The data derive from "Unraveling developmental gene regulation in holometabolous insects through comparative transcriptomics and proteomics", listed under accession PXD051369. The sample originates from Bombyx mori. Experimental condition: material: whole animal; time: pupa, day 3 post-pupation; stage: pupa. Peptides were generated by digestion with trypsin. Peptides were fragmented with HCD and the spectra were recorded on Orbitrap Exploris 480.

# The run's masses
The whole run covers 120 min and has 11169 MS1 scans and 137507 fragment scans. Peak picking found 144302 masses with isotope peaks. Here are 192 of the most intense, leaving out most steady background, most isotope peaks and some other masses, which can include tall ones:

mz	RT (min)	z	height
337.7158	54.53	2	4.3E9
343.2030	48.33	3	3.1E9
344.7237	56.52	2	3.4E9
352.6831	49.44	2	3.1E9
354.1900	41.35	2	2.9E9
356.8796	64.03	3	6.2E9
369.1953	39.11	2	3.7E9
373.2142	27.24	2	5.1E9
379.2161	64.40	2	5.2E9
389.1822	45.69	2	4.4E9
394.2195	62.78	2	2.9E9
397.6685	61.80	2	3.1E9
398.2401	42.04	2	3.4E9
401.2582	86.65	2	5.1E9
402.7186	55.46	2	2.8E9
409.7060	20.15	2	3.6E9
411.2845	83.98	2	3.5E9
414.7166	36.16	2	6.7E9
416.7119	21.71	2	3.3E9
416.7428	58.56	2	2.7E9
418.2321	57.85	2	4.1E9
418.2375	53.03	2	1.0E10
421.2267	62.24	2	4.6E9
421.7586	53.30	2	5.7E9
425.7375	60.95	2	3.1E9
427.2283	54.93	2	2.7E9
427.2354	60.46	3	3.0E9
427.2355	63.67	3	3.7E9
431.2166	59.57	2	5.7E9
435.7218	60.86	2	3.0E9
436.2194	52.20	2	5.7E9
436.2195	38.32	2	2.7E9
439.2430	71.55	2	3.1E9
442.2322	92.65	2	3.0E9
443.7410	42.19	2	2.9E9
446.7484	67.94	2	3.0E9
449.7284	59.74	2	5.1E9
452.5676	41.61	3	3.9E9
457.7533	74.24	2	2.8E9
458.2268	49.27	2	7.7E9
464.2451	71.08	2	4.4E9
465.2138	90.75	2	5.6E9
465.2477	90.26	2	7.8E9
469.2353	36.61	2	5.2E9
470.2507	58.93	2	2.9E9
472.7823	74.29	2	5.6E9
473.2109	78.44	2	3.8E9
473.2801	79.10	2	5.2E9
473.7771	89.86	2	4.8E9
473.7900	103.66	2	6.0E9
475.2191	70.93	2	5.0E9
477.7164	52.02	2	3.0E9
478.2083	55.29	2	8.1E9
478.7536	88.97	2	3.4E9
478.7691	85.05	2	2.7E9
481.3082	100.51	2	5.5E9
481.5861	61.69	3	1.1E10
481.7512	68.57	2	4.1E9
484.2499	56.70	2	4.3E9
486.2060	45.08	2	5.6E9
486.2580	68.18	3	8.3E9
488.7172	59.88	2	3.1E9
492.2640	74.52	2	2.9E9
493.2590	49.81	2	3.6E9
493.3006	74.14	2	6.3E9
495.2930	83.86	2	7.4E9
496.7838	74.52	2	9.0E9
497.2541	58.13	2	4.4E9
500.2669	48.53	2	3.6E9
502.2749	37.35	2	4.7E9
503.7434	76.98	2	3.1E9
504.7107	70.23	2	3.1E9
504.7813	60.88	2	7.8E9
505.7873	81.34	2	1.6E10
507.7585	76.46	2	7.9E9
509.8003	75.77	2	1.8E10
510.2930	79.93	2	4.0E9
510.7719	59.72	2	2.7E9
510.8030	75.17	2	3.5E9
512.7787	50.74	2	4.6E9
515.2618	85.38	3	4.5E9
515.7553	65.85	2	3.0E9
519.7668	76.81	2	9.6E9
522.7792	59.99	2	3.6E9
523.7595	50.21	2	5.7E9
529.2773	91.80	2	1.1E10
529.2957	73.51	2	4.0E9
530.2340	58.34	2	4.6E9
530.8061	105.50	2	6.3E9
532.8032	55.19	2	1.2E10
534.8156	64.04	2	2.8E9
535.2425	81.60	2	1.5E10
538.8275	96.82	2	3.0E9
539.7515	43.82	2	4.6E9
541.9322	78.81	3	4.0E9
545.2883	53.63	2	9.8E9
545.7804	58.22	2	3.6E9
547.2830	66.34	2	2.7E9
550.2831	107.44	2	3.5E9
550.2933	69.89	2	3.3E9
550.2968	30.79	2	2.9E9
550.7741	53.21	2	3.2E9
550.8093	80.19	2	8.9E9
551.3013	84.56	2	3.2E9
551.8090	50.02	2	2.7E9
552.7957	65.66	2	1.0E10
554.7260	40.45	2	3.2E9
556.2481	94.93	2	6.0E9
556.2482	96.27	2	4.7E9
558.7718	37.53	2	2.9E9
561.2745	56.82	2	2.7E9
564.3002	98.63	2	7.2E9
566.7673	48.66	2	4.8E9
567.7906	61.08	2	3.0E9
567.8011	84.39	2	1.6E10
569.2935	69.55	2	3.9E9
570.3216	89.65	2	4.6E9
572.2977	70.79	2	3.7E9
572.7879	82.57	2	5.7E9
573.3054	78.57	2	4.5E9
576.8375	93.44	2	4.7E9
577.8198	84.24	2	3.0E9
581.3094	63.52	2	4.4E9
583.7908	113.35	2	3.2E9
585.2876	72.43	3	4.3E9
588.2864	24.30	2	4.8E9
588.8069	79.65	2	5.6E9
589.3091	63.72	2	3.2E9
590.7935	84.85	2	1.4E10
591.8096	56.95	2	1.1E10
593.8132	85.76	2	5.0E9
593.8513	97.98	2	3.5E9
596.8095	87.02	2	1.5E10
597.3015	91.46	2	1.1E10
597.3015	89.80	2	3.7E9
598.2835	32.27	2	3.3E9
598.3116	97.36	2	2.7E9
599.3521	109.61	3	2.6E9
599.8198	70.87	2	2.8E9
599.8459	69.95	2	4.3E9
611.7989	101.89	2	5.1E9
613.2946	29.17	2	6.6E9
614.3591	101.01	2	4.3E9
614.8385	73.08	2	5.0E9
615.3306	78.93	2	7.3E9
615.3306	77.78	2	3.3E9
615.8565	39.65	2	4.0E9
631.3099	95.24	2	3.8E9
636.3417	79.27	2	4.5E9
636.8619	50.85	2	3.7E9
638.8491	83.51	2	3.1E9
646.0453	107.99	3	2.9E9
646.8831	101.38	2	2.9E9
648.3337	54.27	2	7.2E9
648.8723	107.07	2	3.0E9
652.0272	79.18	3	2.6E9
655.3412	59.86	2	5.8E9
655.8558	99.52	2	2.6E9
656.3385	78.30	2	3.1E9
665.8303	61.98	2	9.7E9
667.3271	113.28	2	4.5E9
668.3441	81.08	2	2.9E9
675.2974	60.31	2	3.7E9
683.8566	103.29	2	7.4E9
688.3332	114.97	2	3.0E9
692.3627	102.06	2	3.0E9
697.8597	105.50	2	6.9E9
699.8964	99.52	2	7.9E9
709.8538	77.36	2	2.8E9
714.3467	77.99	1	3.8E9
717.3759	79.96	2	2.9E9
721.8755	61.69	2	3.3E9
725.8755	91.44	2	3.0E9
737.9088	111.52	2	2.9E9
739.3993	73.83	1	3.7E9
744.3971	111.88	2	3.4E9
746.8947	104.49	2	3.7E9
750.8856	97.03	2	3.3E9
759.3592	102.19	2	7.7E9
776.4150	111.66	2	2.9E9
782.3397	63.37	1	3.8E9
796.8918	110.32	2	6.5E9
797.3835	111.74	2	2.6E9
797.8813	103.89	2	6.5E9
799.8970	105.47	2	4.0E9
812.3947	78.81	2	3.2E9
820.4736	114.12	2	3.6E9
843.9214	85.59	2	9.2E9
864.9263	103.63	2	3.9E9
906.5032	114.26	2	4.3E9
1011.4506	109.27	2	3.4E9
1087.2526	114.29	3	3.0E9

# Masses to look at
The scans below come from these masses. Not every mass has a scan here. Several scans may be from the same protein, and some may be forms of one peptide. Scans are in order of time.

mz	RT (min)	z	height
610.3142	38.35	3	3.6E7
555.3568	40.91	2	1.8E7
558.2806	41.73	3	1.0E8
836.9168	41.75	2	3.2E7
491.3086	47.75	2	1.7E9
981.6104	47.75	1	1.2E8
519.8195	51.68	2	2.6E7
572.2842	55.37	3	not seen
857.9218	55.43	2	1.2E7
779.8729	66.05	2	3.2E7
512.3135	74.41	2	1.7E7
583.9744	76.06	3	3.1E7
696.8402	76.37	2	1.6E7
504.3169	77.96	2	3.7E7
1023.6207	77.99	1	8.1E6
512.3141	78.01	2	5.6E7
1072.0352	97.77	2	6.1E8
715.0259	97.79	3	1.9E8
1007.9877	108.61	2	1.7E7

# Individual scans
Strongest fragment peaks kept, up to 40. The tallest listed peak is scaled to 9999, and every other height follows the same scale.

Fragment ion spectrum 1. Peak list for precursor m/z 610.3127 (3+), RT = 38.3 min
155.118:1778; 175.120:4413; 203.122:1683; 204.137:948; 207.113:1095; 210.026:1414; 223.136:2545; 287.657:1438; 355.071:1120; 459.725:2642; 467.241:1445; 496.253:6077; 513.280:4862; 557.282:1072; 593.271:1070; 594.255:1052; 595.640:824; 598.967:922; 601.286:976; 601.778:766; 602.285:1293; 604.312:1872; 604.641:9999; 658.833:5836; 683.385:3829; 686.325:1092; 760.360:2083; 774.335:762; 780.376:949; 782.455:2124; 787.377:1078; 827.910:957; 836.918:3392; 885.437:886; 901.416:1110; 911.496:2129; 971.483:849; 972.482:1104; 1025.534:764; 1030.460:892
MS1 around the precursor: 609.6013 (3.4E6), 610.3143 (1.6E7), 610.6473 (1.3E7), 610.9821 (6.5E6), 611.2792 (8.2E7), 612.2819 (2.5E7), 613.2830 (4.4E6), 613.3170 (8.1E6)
Ranked matches:
1. RLQDIGVENTEENRR (prob. 0.99)
Protein: Fructose-bisphosphate aldolase (778467, A0A8R2DMD5)
Peak assignments:
175.120 y1
223.136 y3++
287.657 y4++
459.725 y7++
602.285 y10++
658.833 y11++
780.376 y13++
836.918 y14++
513.280 b4
683.385 b6
782.455 b7
911.496 b8
1025.534 b9
827.910 b14++
557.282 y4-NH3
686.325 y5-NH3
787.377 y6-NH3
901.416 y7-NH3
1030.460 y8-NH3
496.253 b4-NH3
604.312 precursor-H2O+++
604.641 precursor-NH3+++

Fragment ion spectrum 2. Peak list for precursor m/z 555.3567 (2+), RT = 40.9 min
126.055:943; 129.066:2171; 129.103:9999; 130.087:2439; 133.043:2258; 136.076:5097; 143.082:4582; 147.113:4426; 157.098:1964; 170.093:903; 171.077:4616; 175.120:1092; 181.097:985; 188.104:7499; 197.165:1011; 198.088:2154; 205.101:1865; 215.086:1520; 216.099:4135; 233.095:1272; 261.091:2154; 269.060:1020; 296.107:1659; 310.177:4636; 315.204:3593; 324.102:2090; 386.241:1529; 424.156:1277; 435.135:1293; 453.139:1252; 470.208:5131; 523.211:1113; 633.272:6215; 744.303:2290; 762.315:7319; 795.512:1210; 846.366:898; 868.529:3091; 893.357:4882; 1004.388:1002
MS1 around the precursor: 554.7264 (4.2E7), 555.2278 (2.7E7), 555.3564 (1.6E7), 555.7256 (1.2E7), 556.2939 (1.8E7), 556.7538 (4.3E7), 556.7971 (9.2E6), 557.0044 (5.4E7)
Ranked matches:
1. KIAQAIVAPAK (prob. 0.90)
Protein: Fructose-bisphosphate aldolase (778467, A0A8R2DMD5)
Peak assignments:
147.113 y1
315.204 y3
386.241 y4
868.529 y9
795.512 b8
129.103 y1-H2O
130.087 y1-NH3
Looks chimeric with: NTMEYC[Carbamidomethyl]YK [z=2] - b2 216.099, y2 310.177, y3 470.208, y4 633.272, y5 762.315, y6 893.357

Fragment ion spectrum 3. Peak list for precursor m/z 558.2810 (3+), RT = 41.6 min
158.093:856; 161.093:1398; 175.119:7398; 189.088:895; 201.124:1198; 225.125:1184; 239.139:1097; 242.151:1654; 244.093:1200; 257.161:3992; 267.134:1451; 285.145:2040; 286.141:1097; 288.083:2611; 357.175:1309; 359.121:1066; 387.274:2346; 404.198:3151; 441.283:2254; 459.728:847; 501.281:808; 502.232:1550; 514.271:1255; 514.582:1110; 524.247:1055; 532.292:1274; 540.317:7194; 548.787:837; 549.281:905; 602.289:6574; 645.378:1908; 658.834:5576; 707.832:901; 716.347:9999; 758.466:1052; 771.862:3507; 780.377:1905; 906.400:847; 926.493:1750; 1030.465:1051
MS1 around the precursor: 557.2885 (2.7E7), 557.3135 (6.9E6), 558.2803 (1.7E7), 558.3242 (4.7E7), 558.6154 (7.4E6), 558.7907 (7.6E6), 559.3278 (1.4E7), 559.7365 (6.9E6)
Relative to scan 1, this peptide measures about 156.10 Da lighter. The peaks in common include that scan's y1, y7++, y10++, y11++ and y13++. Moved by the same mass: that scan's b4 to 357.175 (b3 here).
Ranked matches:
1. LQDIGVENTEENRR (prob. 0.99)
Protein: Fructose-bisphosphate aldolase (778467, A0A8R2DMD5)
Peak assignments:
175.119 y1
459.728 y7++
524.247 y8++
602.289 y10++
658.834 y11++
716.347 y12++
780.377 y13++
242.151 b2
357.175 b3
158.093 y1-NH3
1030.465 y8-NH3
707.832 y12-NH3++
771.862 y13-NH3++
225.125 b2-NH3
244.093 QD internal
286.141 DIG internal

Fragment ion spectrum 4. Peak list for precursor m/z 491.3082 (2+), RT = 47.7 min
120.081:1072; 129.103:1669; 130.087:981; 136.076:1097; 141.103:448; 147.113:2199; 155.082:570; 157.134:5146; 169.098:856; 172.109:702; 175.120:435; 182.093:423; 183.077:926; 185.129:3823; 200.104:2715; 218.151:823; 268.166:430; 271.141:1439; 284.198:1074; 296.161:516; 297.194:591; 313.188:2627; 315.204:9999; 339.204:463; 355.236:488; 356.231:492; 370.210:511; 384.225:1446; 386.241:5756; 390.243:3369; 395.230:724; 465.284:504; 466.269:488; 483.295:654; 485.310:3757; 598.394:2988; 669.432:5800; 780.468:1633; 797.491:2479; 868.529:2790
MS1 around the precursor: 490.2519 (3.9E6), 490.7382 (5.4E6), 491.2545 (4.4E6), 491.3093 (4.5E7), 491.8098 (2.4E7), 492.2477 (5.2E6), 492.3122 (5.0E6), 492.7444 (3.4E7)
Against scan 2, this peptide measures about 128.10 Da lighter. Shared peaks include scan 2's y1, y3, y4 and y9.
Ranked matches:
1. IAQAIVAPAK (prob. 0.99)
Protein: Fructose-bisphosphate aldolase (778467, A0A8R2DMD5)
Peak assignments:
147.113 y1
218.151 y2
315.204 y3
386.241 y4
485.310 y5
598.394 y6
669.432 y7
797.491 y8
868.529 y9
185.129 b2
313.188 b3
384.225 b4
129.103 y1-H2O
130.087 y1-NH3
297.194 y3-H2O
780.468 y8-NH3
296.161 b3-NH3
157.134 a2
356.231 a4
141.103 AP-CO internal
169.098 AP internal
172.109 AQ-CO internal
200.104 AQ internal
268.166 VAP internal
271.141 AQA internal
284.198 AIV internal
339.204 VAPA internal
355.236 AIVA internal

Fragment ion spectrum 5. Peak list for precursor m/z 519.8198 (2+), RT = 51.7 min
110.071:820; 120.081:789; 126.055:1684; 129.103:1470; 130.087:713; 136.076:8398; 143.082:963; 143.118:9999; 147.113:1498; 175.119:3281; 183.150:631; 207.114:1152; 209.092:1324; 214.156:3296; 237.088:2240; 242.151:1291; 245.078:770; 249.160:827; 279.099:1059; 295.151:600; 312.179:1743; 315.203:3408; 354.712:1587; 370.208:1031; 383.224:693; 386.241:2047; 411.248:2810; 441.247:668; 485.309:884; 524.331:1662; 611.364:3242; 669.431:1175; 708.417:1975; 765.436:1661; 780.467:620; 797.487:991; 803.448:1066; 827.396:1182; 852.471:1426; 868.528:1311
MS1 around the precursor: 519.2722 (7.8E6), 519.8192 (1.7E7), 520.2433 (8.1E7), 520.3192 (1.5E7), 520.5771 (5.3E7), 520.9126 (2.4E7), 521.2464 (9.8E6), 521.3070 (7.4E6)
Relative to scan 4, this peptide measures about 57.02 Da heavier. The peaks in common include scan 4's y1, y3, y4, y5, y7, y8 and y9. Shifted by that mass: scan 4's b2 to 242.151, b3 to 370.208, b4 to 441.247.
Ranked matches:
1. [Carbamidomethyl]-IAQAIVAPAK (prob. 0.85)
Protein: Fructose-bisphosphate aldolase (778467, A0A8R2DMD5)
Peak assignments:
147.113 y1
315.203 y3
386.241 y4
485.309 y5
669.431 y7
797.487 y8
868.528 y9
242.151 b2
370.208 b3
441.247 b4
129.103 y1-H2O
130.087 y1-NH3
780.467 y8-NH3
143.118 a1
214.156 a2

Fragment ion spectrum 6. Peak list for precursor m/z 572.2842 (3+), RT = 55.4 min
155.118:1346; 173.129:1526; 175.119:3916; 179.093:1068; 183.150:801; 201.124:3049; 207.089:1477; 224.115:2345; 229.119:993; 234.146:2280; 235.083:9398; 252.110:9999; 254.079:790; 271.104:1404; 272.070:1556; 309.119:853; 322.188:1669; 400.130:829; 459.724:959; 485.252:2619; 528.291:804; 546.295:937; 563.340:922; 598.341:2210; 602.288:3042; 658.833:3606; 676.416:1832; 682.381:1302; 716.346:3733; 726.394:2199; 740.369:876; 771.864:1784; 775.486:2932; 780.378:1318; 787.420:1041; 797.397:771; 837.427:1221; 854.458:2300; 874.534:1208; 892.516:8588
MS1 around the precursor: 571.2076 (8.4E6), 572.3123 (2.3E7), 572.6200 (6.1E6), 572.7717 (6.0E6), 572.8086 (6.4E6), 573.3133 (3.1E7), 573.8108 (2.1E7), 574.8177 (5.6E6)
Ranked matches:
1. [Acetyl]-LQDIGVENTEENRR (prob. 0.40)
Protein: Fructose-bisphosphate aldolase (778467, A0A8R2DMD5), if the peptide is right
Peak assignments:
175.119 y1
459.724 y7++
602.288 y10++
658.833 y11++
716.346 y12++
780.378 y13++
771.864 y13-NH3++

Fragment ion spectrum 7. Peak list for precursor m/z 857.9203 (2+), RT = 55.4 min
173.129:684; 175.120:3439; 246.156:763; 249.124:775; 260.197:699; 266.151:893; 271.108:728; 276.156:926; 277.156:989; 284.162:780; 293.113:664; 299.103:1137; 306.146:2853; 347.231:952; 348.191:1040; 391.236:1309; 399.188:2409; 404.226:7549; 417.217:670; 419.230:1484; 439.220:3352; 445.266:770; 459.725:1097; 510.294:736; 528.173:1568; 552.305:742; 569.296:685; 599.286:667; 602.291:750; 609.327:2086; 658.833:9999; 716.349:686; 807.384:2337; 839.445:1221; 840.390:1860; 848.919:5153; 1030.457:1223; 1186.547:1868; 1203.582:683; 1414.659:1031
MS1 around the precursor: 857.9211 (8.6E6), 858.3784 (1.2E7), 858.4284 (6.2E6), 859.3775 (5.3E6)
Relative to scan 3, the neutral mass is about 42.00 Da heavier. Shared peaks include that scan's y1, y7++, y10++, y11++ and y12++. Shifted by that mass: scan 3's b2 to 284.162, b3 to 399.188.
Ranked matches:
1. [Acetyl]-LQDIGVENTEENRR (prob. 0.85)
Protein: Fructose-bisphosphate aldolase (778467, A0A8R2DMD5)
Peak assignments:
175.120 y1
445.266 y3
459.725 y7++
1203.582 y10
602.291 y10++
658.833 y11++
716.349 y12++
284.162 b2
399.188 b3
569.296 b5
1030.457 y8-NH3
1186.547 y10-NH3
1414.659 y12-NH3
266.151 b2-H2O
848.919 precursor-H2O++

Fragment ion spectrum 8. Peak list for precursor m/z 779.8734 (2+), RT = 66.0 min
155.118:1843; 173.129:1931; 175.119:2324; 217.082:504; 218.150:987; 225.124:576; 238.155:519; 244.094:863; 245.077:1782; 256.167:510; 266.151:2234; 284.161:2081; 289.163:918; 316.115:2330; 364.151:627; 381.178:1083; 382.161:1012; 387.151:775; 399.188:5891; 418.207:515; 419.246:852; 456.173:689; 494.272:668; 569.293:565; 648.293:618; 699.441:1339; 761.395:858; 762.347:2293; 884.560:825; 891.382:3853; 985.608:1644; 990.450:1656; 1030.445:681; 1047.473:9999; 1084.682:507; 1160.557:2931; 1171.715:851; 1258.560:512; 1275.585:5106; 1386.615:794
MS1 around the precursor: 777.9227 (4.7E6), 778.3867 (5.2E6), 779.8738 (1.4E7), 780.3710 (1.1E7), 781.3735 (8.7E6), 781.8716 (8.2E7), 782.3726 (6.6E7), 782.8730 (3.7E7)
Compared with scan 7, the neutral mass is about 156.09 Da lighter. The peaks in common include scan 7's b2, b3, b5 and y1. Moved by the same mass: scan 7's y10 to 1047.473 (y9 here).
Ranked matches:
1. [Acetyl]-LQDIGVENTEENR (prob. 0.75)
Protein: Fructose-bisphosphate aldolase (778467, A0A8R2DMD5), if the peptide is right
Peak assignments:
175.119 y1
289.163 y2
418.207 y3
648.293 y5
762.347 y6
891.382 y7
990.450 y8
1047.473 y9
1160.557 y10
1275.585 y11
284.161 b2
399.188 b3
569.293 b5
1030.445 y9-NH3
1258.560 y11-NH3
1386.615 y12-NH3
266.151 b2-H2O
381.178 b3-H2O
382.161 b3-NH3
256.167 a2
244.094 QD internal

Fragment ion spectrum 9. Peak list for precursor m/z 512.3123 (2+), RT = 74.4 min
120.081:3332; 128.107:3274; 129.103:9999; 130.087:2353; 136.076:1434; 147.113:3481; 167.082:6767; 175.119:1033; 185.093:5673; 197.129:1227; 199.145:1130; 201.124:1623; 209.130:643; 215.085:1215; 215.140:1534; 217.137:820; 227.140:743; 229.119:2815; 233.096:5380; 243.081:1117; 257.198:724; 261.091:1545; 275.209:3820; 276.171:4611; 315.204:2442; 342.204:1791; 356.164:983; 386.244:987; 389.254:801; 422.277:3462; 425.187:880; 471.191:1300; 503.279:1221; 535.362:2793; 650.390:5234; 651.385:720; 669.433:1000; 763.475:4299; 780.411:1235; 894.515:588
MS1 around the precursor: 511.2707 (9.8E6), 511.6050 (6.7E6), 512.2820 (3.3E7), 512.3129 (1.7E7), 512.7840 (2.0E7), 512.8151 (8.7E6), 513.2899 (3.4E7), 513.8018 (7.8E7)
Against scan 5, the neutral mass is about 15.01 Da lighter. Recurring here: scan 5's y1, y3, y4 and y7. Moved by the same mass: scan 5's b2 to 227.140.
Ranked matches:
1. [Acetyl]-IAQAIVAPAK (prob. 0.85)
Protein: Fructose-bisphosphate aldolase (778467, A0A8R2DMD5)
Peak assignments:
147.113 y1
315.204 y3
386.244 y4
669.433 y7
227.140 b2
129.103 y1-H2O
130.087 y1-NH3
201.124 y2-NH3
209.130 b2-H2O
128.107 a1
199.145 a2

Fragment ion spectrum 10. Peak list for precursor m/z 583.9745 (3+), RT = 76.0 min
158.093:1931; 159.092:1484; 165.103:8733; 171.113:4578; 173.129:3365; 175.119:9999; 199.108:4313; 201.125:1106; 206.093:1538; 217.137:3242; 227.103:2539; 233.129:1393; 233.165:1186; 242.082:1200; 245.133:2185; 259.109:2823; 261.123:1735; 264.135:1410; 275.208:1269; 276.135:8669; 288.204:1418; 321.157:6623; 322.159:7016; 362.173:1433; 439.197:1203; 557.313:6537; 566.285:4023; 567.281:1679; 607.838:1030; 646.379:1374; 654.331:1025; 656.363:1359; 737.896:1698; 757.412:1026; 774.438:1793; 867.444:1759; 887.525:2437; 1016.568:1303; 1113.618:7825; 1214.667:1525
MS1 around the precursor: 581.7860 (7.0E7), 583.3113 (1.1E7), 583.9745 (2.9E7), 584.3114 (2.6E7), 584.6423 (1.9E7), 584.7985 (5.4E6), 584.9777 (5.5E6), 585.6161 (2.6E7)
Ranked matches:
1. FQYPTPELQEELKK (prob. 0.99)
Protein: Fructose-bisphosphate aldolase (778467, A0A8R2DMD5)
Peak assignments:
275.208 y2
646.379 y5
774.438 y6
887.525 y7
1016.568 y8
1113.618 y9
557.313 y9++
1214.667 y10
607.838 y10++
656.363 y11++
737.896 y12++
276.135 b2
439.197 b3
757.412 y6-NH3
259.109 b2-NH3
362.173 YPT internal

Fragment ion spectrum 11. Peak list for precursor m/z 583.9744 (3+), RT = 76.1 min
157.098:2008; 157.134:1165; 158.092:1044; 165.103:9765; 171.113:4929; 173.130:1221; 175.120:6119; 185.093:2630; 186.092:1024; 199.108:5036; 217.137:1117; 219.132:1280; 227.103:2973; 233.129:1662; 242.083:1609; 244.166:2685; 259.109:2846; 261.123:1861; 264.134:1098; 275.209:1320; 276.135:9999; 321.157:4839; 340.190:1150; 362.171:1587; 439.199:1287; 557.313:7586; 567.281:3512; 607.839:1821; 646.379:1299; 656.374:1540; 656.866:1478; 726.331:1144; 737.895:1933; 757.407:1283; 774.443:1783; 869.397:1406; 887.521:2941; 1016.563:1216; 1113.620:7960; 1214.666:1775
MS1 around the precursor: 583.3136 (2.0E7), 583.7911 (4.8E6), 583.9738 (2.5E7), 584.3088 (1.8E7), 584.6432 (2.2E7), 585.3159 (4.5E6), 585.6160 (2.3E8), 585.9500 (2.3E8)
Same precursor as scan 10 and at about the same time. Recurring here: that scan's y6, y7, y8, y9, y9++, y10, y10++ and y12++.
Ranked matches:
1. FQYPTPELQEELKK (prob. 0.99)
Protein: Fructose-bisphosphate aldolase (778467, A0A8R2DMD5)
Peak assignments:
275.209 y2
646.379 y5
774.443 y6
887.521 y7
1016.563 y8
1113.620 y9
557.313 y9++
1214.666 y10
607.839 y10++
737.895 y12++
276.135 b2
439.199 b3
757.407 y6-NH3
259.109 b2-NH3
171.113 PT-CO internal
199.108 PT internal
227.103 PE internal
233.129 YP-CO internal
261.123 YP internal
340.190 PEL internal
362.171 YPT internal
726.331 PELQEE internal

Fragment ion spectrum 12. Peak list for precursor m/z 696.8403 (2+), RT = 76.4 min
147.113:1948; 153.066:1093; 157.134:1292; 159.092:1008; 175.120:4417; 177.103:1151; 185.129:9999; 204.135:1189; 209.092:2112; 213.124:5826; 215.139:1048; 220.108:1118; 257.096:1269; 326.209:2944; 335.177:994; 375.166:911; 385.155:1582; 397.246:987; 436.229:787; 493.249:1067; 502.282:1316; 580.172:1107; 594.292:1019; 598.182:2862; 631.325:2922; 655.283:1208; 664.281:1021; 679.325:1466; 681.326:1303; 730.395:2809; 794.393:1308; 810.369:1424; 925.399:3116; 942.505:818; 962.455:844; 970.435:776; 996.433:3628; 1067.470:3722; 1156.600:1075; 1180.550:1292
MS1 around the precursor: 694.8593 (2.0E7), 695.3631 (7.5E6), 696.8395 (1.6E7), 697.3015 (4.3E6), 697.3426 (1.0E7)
Ranked matches:
1. [Acetyl]-GILAADESTGTMGK (prob. 0.85)
Protein: Fructose-bisphosphate aldolase (778467, A0A8R2DMD5)
Peak assignments:
147.113 y1
204.135 y2
335.177 y3
436.229 y4
493.249 y5
594.292 y6
681.326 y7
810.369 y8
925.399 y9
996.433 y10
1067.470 y11
1180.550 y12
213.124 b2
326.209 b3
397.246 b4
185.129 a2

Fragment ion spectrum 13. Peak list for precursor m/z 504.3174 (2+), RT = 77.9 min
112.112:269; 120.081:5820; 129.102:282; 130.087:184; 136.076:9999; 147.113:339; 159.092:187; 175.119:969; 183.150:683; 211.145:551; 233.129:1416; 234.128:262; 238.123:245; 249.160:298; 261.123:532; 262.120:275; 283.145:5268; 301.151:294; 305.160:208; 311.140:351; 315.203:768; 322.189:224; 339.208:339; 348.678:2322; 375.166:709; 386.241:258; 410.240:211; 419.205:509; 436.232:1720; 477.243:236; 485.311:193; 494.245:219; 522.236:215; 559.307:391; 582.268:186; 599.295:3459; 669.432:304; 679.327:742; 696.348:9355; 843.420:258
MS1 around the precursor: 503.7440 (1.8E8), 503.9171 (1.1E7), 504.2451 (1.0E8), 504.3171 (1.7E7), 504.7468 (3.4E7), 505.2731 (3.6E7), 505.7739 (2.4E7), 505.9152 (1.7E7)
Ranked matches:
1. [Delta:H(2)C(2)]-IAQAIVAPAK (prob. 0.40)
Protein: Fructose-bisphosphate aldolase (778467, A0A8R2DMD5), if the peptide is right
Peak assignments:
147.113 y1
315.203 y3
386.241 y4
485.311 y5
669.432 y7
211.145 b2
339.208 b3
410.240 b4
129.102 y1-H2O
130.087 y1-NH3
112.112 a1
183.150 a2

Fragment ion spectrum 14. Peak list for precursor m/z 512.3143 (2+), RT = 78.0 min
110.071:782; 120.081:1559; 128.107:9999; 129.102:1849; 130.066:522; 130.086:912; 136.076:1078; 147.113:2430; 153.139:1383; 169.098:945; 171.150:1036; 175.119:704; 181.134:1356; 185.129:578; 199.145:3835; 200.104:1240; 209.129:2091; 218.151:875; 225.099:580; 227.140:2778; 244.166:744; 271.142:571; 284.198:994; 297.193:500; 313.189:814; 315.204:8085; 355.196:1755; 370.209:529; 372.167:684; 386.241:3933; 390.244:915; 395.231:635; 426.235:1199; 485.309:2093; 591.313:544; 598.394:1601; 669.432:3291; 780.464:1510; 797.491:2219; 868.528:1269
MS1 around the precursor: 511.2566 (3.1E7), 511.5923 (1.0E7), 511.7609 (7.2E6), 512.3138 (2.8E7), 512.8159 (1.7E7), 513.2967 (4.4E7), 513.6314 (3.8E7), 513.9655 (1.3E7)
The same precursor as scan 9, but 4 min later. The peaks in common include scan 9's b2, y1, y3, y4 and y7.
Ranked matches:
1. [Acetyl]-IAQAIVAPAK (prob. 0.85)
Protein: Fructose-bisphosphate aldolase (778467, A0A8R2DMD5)
Peak assignments:
147.113 y1
218.151 y2
315.204 y3
386.241 y4
485.309 y5
598.394 y6
669.432 y7
797.491 y8
868.528 y9
227.140 b2
355.196 b3
426.235 b4
129.102 y1-H2O
130.086 y1-NH3
297.193 y3-H2O
780.464 y8-NH3
209.129 b2-H2O
128.107 a1
199.145 a2
169.098 AP internal
185.129 AI internal
200.104 AQ internal
271.142 AQA internal
284.198 AIV internal
313.189 QAI internal

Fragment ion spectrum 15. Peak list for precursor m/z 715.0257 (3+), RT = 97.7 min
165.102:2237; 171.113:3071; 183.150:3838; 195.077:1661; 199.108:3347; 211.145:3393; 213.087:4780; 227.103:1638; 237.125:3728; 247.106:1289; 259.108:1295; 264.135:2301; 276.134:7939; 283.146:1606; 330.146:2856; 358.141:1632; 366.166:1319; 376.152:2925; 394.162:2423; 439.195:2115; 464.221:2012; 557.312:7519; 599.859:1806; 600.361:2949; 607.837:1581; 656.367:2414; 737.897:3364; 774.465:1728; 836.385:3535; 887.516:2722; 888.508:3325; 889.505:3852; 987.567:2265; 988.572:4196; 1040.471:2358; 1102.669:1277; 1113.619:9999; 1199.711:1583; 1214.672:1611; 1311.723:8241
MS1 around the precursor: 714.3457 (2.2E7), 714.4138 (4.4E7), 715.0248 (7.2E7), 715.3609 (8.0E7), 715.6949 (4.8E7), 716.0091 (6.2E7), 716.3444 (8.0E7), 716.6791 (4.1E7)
Relative to scan 10, this peptide measures about 393.15 Da heavier. Recurring here: that scan's y7, y9, y9++, y10, y10++, y11++ and y12++.
Ranked matches:
1. [Acetyl]-STYFQYPTPELQEELKK (prob. 0.90)
Protein: Fructose-bisphosphate aldolase (778467, A0A8R2DMD5)
Peak assignments:
887.516 y7
1113.619 y9
557.312 y9++
1214.672 y10
607.837 y10++
1311.723 y11
656.367 y11++
737.897 y12++
394.162 b3
213.087 b2-H2O
376.152 b3-H2O
366.166 a3

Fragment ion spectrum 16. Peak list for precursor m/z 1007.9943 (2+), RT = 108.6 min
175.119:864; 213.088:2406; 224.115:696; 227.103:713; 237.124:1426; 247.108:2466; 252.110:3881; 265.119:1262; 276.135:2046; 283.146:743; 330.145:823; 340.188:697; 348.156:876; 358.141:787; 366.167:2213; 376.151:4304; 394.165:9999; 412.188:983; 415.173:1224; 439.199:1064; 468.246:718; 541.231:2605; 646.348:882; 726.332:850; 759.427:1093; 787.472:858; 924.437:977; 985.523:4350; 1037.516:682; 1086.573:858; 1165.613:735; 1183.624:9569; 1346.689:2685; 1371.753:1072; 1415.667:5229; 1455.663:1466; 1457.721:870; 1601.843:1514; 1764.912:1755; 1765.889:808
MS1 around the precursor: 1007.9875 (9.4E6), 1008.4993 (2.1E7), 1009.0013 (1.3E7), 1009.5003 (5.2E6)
Against scan 15, this peptide measures about 128.08 Da lighter. Recurring here: scan 15's b3. Moved by the same mass: scan 15's y7 to 759.427 (y6 here), y9 to 985.523 (y8 here), y10 to 1086.573 (y9 here), y11 to 1183.624 (y10 here).
Ranked matches:
1. [Acetyl]-STYFQYPTPELQEELK (prob. 0.90)
Protein: Fructose-bisphosphate aldolase (778467, A0A8R2DMD5)
Peak assignments:
646.348 y5
759.427 y6
985.523 y8
1086.573 y9
1183.624 y10
1346.689 y11
394.165 b3
541.231 b4
1165.613 y10-H2O
1457.721 y12-NH3
213.088 b2-H2O
376.151 b3-H2O
366.167 a3
227.103 PE internal
237.124 TY-CO internal
247.108 TY-H2O internal
265.119 TY internal
276.135 FQ internal
340.188 PEL internal
412.188 TYF internal
439.199 YFQ internal
468.246 PELQ internal
726.332 PELQEE internal

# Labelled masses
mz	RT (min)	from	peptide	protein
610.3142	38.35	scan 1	RLQDIGVENTEENRR	Fructose-bisphosphate aldolase (A0A8R2DMD5)
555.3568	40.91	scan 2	KIAQAIVAPAK	Fructose-bisphosphate aldolase (A0A8R2DMD5)
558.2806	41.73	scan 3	LQDIGVENTEENRR	Fructose-bisphosphate aldolase (A0A8R2DMD5)
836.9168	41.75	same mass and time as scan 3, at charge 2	LQDIGVENTEENRR	Fructose-bisphosphate aldolase (A0A8R2DMD5)
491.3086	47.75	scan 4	IAQAIVAPAK	Fructose-bisphosphate aldolase (A0A8R2DMD5)
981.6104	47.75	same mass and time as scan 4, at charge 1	IAQAIVAPAK	Fructose-bisphosphate aldolase (A0A8R2DMD5)
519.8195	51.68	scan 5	[Carbamidomethyl]-IAQAIVAPAK	Fructose-bisphosphate aldolase (A0A8R2DMD5)
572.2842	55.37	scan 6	[Acetyl]-LQDIGVENTEENRR (only a guess)	Fructose-bisphosphate aldolase (A0A8R2DMD5), if the peptide is right
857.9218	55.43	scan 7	[Acetyl]-LQDIGVENTEENRR	Fructose-bisphosphate aldolase (A0A8R2DMD5)
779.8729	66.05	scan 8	[Acetyl]-LQDIGVENTEENR (uncertain)	Fructose-bisphosphate aldolase (A0A8R2DMD5), if the peptide is right
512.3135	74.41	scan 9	[Acetyl]-IAQAIVAPAK	Fructose-bisphosphate aldolase (A0A8R2DMD5)
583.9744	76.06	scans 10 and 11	FQYPTPELQEELKK	Fructose-bisphosphate aldolase (A0A8R2DMD5)
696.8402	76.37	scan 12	[Acetyl]-GILAADESTGTMGK	Fructose-bisphosphate aldolase (A0A8R2DMD5)
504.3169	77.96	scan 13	[Delta:H(2)C(2)]-IAQAIVAPAK (only a guess)	Fructose-bisphosphate aldolase (A0A8R2DMD5), if the peptide is right
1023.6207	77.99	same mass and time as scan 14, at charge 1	[Acetyl]-IAQAIVAPAK	Fructose-bisphosphate aldolase (A0A8R2DMD5)
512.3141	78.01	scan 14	[Acetyl]-IAQAIVAPAK	Fructose-bisphosphate aldolase (A0A8R2DMD5)
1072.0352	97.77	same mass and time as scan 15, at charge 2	[Acetyl]-STYFQYPTPELQEELKK	Fructose-bisphosphate aldolase (A0A8R2DMD5)
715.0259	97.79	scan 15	[Acetyl]-STYFQYPTPELQEELKK	Fructose-bisphosphate aldolase (A0A8R2DMD5)
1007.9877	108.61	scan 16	[Acetyl]-STYFQYPTPELQEELK	Fructose-bisphosphate aldolase (A0A8R2DMD5)

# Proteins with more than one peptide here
- Scans 1, 2, 3, 4, 5, 7, 9, 10, 11, 12, 14, 15 and 16: 8 peptides of Fructose-bisphosphate aldolase (778467, A0A8R2DMD5). These scans cover residues 30-85 of its 417 residues. Scans 6, 8 and 13 may belong here too.